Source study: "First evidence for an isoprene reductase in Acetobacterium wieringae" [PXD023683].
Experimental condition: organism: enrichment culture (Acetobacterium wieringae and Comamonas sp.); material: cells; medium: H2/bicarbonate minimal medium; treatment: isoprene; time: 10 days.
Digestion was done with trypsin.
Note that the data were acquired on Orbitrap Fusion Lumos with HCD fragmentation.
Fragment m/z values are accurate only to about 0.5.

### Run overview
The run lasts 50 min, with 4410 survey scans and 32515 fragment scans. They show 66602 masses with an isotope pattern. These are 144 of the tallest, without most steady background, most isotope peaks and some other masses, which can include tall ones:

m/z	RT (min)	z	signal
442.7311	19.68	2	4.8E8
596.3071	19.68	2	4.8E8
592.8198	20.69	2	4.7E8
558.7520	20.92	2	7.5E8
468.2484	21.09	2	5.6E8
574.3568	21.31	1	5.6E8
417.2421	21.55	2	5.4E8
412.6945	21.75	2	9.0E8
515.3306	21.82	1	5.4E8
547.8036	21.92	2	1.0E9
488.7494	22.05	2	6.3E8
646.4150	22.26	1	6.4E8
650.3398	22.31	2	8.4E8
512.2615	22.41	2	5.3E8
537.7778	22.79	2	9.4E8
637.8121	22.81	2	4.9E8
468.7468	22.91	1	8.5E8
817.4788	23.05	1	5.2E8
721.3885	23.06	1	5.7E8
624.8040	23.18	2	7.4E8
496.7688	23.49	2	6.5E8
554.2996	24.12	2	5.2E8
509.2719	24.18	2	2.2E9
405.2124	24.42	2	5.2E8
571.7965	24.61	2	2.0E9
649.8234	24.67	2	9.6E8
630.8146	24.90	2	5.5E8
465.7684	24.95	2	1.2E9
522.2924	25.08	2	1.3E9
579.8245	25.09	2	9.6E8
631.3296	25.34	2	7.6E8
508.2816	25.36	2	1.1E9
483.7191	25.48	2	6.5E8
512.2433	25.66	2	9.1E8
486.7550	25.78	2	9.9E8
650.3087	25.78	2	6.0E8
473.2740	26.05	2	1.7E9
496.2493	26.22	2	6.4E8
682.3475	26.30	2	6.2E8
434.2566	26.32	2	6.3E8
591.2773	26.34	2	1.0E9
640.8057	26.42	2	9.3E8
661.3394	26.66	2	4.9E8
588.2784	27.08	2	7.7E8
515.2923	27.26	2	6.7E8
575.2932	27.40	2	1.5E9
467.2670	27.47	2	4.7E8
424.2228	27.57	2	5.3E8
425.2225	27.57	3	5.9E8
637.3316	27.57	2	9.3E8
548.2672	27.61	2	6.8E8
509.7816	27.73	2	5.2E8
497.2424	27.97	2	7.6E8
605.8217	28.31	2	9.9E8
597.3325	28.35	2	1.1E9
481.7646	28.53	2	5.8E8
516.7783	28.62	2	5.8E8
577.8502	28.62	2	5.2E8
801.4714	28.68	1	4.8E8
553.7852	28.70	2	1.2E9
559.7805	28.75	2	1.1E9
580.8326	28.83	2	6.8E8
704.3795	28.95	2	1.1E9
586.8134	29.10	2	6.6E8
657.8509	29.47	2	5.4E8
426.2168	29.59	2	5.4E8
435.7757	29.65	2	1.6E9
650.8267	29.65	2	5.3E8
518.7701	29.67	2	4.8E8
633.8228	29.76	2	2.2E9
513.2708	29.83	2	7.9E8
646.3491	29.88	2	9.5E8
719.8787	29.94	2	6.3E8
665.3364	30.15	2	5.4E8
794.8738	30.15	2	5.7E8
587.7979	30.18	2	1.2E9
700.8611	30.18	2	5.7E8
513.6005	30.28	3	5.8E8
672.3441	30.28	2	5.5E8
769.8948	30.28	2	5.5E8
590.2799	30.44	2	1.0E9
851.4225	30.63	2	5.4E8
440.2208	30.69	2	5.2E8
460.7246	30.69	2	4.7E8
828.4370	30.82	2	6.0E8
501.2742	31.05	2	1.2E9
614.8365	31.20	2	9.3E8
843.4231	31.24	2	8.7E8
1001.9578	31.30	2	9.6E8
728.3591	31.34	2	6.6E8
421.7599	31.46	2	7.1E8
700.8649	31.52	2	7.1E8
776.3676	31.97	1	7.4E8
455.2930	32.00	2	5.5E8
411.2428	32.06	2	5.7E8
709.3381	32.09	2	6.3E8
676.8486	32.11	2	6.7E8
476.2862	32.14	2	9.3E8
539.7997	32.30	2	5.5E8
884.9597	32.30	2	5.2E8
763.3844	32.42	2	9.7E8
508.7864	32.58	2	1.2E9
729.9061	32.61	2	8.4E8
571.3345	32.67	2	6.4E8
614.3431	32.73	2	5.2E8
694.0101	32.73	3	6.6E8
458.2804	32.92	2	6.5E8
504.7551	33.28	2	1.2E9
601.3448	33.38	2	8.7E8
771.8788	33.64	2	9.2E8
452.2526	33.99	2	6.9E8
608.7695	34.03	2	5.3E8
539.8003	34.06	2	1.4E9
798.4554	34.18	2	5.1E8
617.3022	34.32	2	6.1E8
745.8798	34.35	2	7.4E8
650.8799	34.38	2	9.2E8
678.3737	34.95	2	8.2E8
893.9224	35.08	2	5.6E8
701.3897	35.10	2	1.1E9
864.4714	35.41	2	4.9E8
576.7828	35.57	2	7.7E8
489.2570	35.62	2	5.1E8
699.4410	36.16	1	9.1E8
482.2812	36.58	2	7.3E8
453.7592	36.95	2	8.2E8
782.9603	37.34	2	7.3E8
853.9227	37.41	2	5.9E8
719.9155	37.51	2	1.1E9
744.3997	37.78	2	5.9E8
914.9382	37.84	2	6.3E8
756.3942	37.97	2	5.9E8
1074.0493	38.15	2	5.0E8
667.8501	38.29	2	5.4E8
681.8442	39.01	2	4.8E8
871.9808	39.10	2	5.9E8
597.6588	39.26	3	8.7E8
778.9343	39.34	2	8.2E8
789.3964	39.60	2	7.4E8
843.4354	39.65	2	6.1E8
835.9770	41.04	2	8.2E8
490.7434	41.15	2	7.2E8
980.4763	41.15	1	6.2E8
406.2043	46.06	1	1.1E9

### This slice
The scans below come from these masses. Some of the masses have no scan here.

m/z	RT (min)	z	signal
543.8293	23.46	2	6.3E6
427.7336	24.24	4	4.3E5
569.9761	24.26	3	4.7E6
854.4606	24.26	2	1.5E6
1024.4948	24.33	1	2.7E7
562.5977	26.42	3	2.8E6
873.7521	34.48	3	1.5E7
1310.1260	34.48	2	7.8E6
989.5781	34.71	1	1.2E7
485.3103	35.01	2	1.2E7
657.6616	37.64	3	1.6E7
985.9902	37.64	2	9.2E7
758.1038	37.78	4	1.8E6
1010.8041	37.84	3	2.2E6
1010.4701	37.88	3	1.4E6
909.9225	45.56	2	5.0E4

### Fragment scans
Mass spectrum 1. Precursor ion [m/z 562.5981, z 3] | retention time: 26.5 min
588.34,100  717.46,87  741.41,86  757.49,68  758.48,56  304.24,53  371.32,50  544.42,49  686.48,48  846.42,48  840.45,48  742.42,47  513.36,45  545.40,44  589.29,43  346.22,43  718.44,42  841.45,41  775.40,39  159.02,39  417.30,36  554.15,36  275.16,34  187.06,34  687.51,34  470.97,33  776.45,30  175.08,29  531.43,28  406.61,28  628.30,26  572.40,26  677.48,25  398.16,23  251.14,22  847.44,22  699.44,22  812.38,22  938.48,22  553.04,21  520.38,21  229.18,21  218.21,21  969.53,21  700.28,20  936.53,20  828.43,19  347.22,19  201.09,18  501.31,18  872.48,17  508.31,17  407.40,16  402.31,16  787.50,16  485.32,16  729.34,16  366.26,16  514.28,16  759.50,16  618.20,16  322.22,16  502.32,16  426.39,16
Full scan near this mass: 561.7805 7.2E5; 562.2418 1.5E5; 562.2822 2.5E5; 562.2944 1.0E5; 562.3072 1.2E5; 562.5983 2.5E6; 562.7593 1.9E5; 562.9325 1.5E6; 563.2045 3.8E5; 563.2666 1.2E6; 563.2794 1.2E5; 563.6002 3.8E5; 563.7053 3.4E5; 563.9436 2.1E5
Peaks accounted for:
218.21: y2
275.16: y3
346.22: y4
417.30: y5
588.34: y7
717.46: y8
846.42: y9
729.34: y14++
229.18: b2
741.41: b6
371.32: b6++
840.45: b7
969.53: b8
485.32: b8++
699.44: y8-H2O
828.43: y9-H2O
201.09: a2 or y2-NH3
513.36: y6-H2O or b4
589.29: y7 M+1
718.44: y8 M+1
742.42: b6 M+1
847.44: y9 M+1
Match: LDM[+15.9949]HLDVEEGNAAGAK (prob. 98%)

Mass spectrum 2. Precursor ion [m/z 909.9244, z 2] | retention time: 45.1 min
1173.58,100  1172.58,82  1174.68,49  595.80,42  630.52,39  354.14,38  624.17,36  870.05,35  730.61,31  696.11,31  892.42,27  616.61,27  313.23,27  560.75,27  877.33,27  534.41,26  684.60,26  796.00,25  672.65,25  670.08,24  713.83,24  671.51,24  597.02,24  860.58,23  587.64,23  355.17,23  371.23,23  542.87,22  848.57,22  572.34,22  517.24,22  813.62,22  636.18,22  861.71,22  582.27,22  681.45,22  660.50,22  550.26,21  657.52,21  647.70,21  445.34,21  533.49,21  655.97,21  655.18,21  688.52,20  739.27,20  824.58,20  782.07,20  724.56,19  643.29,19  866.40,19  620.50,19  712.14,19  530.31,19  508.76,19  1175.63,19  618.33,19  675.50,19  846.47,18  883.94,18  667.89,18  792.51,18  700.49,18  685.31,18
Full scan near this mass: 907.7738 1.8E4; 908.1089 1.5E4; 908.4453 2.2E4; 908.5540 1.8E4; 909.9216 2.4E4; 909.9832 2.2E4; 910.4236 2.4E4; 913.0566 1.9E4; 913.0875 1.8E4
Peaks accounted for: none
Match: unknown

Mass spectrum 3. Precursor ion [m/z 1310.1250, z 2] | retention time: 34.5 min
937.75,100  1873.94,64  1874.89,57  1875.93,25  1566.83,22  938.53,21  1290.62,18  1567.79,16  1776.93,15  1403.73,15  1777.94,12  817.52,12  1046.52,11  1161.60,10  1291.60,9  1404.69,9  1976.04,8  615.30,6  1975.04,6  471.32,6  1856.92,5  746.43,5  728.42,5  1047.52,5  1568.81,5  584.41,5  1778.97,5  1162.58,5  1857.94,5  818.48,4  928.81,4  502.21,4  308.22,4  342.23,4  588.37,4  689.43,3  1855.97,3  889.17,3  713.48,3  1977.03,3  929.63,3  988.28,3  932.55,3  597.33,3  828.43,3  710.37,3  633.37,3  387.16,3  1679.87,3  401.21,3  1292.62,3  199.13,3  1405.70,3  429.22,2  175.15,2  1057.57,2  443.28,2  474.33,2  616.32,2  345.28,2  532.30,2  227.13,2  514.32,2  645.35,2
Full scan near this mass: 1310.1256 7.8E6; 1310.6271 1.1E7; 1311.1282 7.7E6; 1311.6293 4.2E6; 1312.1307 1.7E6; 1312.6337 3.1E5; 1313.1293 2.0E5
Peaks accounted for:
175.15: y1
345.28: y3
474.33: y4
588.37: y5
689.43: y6
817.52: y7
932.55: y8
1046.52: y9
1161.60: y10
1290.62: y11
1403.73: y12
1566.83: y13
1679.87: y14
1776.93: y15
889.17: y15++
1873.94: y16
937.75: y16++
1975.04: y17
988.28: y17++
227.13: b2
342.23: b3
429.22: b4
645.35: b6
746.43: b7
1855.97: y16-H2O
1856.92: y16-NH3
728.42: b7-H2O
199.13: a2
818.48: y7 M+1
1047.52: y9 M+1
1162.58: y10 M+1
1291.60: y11 M+1
1404.69: y12 M+1
1567.79: y13 M+1
1777.94: y15 M+1
1857.94: y16-NH3 M+1
1874.89: y16 M+1
1976.04: y17 M+1
Match: ILDSSETPPIYIEDNDQTNEAVR (prob. 99%)

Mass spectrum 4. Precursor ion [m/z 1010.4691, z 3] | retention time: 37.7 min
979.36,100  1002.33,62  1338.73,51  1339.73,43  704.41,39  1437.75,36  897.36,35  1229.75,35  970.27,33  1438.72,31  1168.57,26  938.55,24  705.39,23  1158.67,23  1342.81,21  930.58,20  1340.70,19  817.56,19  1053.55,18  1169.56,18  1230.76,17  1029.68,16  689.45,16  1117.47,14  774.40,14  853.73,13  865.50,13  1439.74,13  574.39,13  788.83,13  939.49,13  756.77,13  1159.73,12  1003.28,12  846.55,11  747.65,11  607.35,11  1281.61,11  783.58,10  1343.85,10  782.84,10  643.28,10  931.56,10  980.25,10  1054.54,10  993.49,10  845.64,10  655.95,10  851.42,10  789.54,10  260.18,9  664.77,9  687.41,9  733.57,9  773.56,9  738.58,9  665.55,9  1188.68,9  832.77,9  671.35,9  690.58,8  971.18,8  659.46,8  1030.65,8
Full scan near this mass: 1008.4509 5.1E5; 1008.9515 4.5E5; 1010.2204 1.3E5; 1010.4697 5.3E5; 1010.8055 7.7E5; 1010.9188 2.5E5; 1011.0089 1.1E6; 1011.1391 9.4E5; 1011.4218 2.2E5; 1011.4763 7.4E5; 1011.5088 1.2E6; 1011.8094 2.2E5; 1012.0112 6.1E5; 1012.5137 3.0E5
Peaks accounted for:
607.35: y5
704.41: y6
851.42: y7
938.55: y8
1053.55: y9
1168.57: y10
1281.61: y11
1338.73: y12
1437.75: y13
659.46: b6
1002.33: b9
1117.47: b10
747.65: b13++
846.55: b15++
687.41: y6-NH3
738.58: b13-H2O++
705.39: y6 M+1
939.49: y8 M+1
1003.28: b9 M+1
1054.54: y9 M+1
1169.56: y10 M+1
1339.73: y12 M+1
1438.72: y13 M+1
Match: KTEDNANNDDKTFVVGLDDSFPPMGFR (prob. 99%)

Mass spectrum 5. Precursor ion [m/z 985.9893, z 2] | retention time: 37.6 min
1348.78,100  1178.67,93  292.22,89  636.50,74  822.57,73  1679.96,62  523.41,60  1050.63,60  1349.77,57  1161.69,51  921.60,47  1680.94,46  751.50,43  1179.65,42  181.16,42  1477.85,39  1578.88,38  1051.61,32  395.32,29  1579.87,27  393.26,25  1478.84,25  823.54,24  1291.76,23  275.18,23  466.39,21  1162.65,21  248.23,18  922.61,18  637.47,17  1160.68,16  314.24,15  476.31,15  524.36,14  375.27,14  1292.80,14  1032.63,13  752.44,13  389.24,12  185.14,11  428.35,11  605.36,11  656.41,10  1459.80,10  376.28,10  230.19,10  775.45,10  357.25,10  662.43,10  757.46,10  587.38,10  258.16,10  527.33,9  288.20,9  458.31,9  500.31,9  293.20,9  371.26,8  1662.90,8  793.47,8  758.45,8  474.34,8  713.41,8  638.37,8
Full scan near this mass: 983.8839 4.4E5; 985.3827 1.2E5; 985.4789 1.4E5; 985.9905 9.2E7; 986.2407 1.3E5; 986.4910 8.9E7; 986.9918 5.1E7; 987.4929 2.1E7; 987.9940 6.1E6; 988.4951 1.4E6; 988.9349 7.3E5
Peaks accounted for:
248.23: y2
395.32: y3
466.39: y4
523.41: y5
636.50: y6
751.50: y7
822.57: y8
921.60: y9
1050.63: y10
1178.67: y11
1291.76: y12
1348.78: y13
1477.85: y14
1578.88: y15
1679.96: y16
292.22: b2
393.26: b3
793.47: b7
230.19: y2-H2O
1160.68: y11-H2O
1161.69: y11-NH3
1459.80: y14-H2O
1662.90: y16-NH3
275.18: b2-NH3
375.27: b3-H2O
476.31: b4-H2O
605.36: b5-H2O
662.43: b6-H2O
775.45: b7-H2O
1032.63: y10-H2O or b9-H2O
524.36: y5 M+1
637.47: y6 M+1
752.44: y7 M+1
823.54: y8 M+1
922.61: y9 M+1
1051.61: y10 M+1
1162.65: y11-NH3 M+1
1179.65: y11 M+1
1292.80: y12 M+1
1349.77: y13 M+1
1478.84: y14 M+1
1579.87: y15 M+1
1680.94: y16 M+1
Match: YQTTEGIQEVADLGAFTK (prob. 99%)

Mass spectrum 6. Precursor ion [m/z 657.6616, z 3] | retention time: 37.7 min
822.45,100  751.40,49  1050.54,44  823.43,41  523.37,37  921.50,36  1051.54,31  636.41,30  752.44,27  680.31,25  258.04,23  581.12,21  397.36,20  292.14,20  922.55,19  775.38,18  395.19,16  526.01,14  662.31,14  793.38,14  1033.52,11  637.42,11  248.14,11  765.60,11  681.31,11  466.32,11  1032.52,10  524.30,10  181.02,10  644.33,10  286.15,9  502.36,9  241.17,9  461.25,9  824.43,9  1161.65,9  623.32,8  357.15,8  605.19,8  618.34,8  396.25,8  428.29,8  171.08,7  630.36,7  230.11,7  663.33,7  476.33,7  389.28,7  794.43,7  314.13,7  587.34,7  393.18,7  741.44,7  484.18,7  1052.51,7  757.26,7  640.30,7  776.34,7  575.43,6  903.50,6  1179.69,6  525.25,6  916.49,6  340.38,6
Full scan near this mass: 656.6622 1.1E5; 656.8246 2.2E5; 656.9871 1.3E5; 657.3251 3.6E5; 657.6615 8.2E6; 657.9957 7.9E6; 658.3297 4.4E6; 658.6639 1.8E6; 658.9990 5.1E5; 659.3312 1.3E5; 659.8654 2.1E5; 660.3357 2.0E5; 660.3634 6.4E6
The same neutral mass as scan 5, in a different charge state and at about the same time. The peaks in common include that scan's y3, y4, y5, y6, y7, y8, y9 and y10.
Peaks accounted for:
248.14: y2
395.19: y3
466.32: y4
523.37: y5
636.41: y6
751.40: y7
822.45: y8
921.50: y9
461.25: y9++
1050.54: y10
292.14: b2
393.18: b3
623.32: b5
680.31: b6
793.38: b7
397.36: b7++
575.43: b10++
230.11: y2-H2O
618.34: y6-H2O
605.19: b5-H2O
662.31: b6-H2O
775.38: b7-H2O
526.01: y10++ or b9++
1032.52: b9-H2O or y10-H2O
1033.52: y10-NH3 or b9-NH3
524.30: y5 M+1
637.42: y6 M+1
681.31: b6 M+1
752.44: y7 M+1
794.43: b7 M+1
823.43: y8 M+1
922.55: y9 M+1
1051.54: y10 M+1
Match: YQTTEGIQEVADLGAFTK (prob. 99%)

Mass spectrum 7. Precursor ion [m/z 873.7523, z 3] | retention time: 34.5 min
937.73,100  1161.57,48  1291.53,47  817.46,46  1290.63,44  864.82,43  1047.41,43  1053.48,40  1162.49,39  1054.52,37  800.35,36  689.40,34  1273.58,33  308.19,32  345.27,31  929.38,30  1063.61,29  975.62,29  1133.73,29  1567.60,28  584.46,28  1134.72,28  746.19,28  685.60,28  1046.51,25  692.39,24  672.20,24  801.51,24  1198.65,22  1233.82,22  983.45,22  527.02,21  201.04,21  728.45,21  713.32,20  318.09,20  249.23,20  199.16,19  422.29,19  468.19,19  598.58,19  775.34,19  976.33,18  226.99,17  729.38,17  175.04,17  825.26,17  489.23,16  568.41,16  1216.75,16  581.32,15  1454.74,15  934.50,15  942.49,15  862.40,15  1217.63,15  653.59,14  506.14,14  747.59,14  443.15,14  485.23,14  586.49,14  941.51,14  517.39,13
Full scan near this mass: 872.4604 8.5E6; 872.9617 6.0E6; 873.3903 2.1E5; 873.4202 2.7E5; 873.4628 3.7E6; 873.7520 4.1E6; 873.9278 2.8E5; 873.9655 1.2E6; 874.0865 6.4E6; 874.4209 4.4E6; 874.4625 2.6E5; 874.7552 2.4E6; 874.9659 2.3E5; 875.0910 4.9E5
The same neutral mass as scan 3, in a different charge state and at about the same time. The peaks in common include that scan's y1, y3, y6, y7, y9, y10, y11 and y16++.
Peaks accounted for:
175.04: y1
345.27: y3
689.40: y6
817.46: y7
1046.51: y9
1161.57: y10
581.32: y10++
1290.63: y11
937.73: y16++
422.29: b8++
1053.48: b10
1216.75: b11
1273.58: y11-NH3
728.45: b7-H2O
1198.65: b11-H2O
199.16: a2
1162.49: y10 M+1
Match: ILDSSETPPIYIEDNDQTNEAVR (prob. 99%)

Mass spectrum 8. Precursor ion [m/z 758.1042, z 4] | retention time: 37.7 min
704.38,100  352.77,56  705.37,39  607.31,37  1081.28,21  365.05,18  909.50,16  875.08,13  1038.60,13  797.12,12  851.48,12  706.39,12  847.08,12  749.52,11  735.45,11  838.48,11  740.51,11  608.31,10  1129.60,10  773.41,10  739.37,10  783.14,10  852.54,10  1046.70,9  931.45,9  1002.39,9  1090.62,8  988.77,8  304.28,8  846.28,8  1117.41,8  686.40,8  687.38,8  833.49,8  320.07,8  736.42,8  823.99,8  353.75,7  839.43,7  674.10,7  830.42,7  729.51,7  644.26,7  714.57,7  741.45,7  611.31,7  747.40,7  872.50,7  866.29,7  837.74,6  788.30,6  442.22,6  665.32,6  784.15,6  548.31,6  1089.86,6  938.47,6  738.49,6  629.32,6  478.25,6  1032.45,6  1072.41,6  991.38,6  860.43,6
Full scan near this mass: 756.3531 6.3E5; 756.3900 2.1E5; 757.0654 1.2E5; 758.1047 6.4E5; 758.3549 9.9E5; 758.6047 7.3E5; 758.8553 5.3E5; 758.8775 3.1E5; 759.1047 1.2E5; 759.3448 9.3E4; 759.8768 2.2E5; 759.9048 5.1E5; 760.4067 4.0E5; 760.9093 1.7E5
Same neutral mass as scan 4, at another charge and at about the same time. Shared peaks include that scan's b9, b10, y5, y6, y7 and y8.
Peaks accounted for:
607.31: y5
704.38: y6
352.77: y6++
851.48: y7
938.47: y8
773.41: b7
1002.39: b9
1117.41: b10
797.12: b14++
875.08: b16++
931.45: b17++
1046.70: b19++
686.40: y6-H2O
1081.28: b20-H2O++
304.28: y2-H2O or y5++
608.31: y5 M+1
705.37: y6 M+1
Match: KTEDNANNDDKTFVVGLDDSFPPMGFR (prob. 99%)

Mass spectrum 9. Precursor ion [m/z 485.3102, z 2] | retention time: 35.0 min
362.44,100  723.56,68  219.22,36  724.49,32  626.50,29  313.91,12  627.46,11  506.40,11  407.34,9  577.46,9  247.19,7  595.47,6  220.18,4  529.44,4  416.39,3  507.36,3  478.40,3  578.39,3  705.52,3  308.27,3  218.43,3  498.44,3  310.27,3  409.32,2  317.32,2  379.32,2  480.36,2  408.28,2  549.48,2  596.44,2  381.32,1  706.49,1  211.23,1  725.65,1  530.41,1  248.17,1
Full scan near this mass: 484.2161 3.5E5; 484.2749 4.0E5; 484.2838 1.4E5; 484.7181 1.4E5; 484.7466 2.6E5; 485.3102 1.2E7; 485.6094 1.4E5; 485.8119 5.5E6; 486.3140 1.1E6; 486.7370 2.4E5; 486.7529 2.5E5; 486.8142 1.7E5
Peaks accounted for:
317.32: y3
416.39: y4
529.44: y5
626.50: y6
313.91: y6++
723.56: y7
362.44: y7++
247.19: b2
705.52: y7-H2O
219.22: a2
530.41: y5 M+1
627.46: y6 M+1
724.49: y7 M+1
Match: FVPPLVVAK (prob. 99%)

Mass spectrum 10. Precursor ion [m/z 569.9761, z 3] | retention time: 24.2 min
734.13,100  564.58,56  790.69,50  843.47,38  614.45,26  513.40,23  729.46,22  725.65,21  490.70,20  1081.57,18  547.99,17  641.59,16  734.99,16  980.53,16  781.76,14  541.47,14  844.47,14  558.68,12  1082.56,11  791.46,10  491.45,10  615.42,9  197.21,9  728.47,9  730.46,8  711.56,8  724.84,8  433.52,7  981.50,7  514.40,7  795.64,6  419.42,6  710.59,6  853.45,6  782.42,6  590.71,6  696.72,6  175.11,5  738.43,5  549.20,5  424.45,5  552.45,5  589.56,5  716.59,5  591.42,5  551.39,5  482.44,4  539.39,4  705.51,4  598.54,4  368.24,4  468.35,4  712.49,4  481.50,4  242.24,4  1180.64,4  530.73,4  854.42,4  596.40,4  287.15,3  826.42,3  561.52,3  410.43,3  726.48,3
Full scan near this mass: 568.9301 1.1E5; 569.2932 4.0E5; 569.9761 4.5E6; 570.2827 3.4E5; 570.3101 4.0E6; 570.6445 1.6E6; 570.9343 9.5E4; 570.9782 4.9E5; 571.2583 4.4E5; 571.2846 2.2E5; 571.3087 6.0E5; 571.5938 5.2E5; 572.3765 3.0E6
Peaks accounted for:
175.11: y1
513.40: y4
614.45: y5
729.46: y6
843.47: y7
980.53: y8
1081.57: y9
541.47: y9++
1180.64: y10
641.59: y11++
705.51: y12++
734.13: y13++
790.69: y14++
242.24: b2
728.47: b7
433.52: b8++
547.99: b10++
598.54: b11++
596.40: y5-H2O
826.42: y7-NH3
490.70: y8++ or b9++
514.40: y4 M+1
615.42: y5 M+1
730.46: y6 M+1
844.47: y7 M+1
981.50: y8 M+1
1082.56: y9 M+1
Match: KIGQTVTHNDTPQIR (prob. 99%)

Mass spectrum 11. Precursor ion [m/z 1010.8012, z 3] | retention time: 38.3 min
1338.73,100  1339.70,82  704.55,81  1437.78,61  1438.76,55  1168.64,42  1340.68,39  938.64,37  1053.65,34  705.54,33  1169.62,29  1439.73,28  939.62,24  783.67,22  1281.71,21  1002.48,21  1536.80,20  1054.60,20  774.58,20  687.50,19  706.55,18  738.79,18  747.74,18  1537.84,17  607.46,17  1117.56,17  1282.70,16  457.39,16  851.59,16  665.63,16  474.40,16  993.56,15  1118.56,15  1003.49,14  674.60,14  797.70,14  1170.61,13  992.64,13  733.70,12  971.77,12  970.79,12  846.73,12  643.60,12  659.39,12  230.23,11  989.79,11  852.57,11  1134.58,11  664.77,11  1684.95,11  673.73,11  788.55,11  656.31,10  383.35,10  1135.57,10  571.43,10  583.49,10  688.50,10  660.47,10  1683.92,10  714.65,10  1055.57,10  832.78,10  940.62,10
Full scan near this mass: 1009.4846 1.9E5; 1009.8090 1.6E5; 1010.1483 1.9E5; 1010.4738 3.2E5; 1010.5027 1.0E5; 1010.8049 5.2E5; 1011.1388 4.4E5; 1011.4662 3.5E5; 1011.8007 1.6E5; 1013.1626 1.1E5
Peaks accounted for:
607.46: y5
704.55: y6
851.59: y7
938.64: y8
1053.65: y9
1168.64: y10
1281.71: y11
1338.73: y12
1437.78: y13
1536.80: y14
1683.92: y15
230.23: b2
474.40: b4
659.39: b6
774.58: b7
674.60: b12++
797.70: b14++
989.79: b18++
687.50: y6-NH3
457.39: b4-NH3
571.43: b5-NH3
788.55: b14-H2O++
688.50: y6-NH3 M+1
705.54: y6 M+1
852.57: y7 M+1
939.62: y8 M+1
1054.60: y9 M+1
1169.62: y10 M+1
1282.70: y11 M+1
1339.70: y12 M+1
1438.76: y13 M+1
1537.84: y14 M+1
1684.95: y15 M+1
Match: KTEDNAN[+0.9840]NDDKTFVVGLDDSFPPMGFR (prob. 50%); alternatively KTEDN[+0.9840]ANNDDKTFVVGLDDSFPPMGFR (prob. 25%); alternatively KTEDNANN[+0.9840]DDKTFVVGLDDSFPPMGFR (prob. 10%); alternatively KTEDNANNDDKTFVVGLDDSFPPMGFR via the M+1 peak (prob. 10%)

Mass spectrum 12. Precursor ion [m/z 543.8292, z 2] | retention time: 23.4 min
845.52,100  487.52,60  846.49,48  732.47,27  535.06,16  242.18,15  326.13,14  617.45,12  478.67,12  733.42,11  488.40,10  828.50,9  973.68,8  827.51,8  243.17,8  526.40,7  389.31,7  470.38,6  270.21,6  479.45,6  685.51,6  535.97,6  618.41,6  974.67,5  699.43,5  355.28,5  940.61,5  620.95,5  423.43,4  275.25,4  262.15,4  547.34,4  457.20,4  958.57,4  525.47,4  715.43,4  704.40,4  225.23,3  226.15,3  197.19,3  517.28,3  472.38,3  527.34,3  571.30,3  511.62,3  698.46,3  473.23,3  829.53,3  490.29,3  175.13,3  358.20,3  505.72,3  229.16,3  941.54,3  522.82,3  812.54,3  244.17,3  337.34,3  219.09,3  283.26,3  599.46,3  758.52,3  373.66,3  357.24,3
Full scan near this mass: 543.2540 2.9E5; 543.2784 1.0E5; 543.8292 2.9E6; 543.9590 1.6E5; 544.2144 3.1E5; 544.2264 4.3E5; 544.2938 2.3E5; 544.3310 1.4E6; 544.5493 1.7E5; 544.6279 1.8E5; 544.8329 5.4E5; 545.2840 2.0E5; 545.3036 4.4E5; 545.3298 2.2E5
Peaks accounted for:
275.25: y2
389.31: y3
488.40: y4
617.45: y5
732.47: y6
845.52: y7
973.68: y8
487.52: y8++
242.18: b2
355.28: b3
470.38: b4
698.46: b6
812.54: b7
940.61: b8
715.43: y6-NH3
827.51: y7-H2O
828.50: y7-NH3
225.23: b2-NH3
337.34: b3-H2O
535.06: precursor-H2O++
618.41: y5 M+1
733.42: y6 M+1
829.53: y7-NH3 M+1
846.49: y7 M+1
941.54: b8 M+1
974.67: y8 M+1
Match: IKLDEVNKK (prob. 99%)

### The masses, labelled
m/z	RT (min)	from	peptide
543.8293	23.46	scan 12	IKLDEVNKK
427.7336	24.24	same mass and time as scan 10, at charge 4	KIGQTVTHNDTPQIR
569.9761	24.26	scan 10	KIGQTVTHNDTPQIR
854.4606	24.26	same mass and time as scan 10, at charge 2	KIGQTVTHNDTPQIR
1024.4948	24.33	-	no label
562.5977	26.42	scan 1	LDM[+15.9949]HLDVEEGNAAGAK
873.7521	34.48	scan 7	ILDSSETPPIYIEDNDQTNEAVR
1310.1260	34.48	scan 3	ILDSSETPPIYIEDNDQTNEAVR
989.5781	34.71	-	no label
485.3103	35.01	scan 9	FVPPLVVAK
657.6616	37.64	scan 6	YQTTEGIQEVADLGAFTK
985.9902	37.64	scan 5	YQTTEGIQEVADLGAFTK
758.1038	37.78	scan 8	KTEDNANNDDKTFVVGLDDSFPPMGFR
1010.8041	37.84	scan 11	KTEDNAN[+0.9840]NDDKTFVVGLDDSFPPMGFR (modification uncertain)
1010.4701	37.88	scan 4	KTEDNANNDDKTFVVGLDDSFPPMGFR
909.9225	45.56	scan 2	no label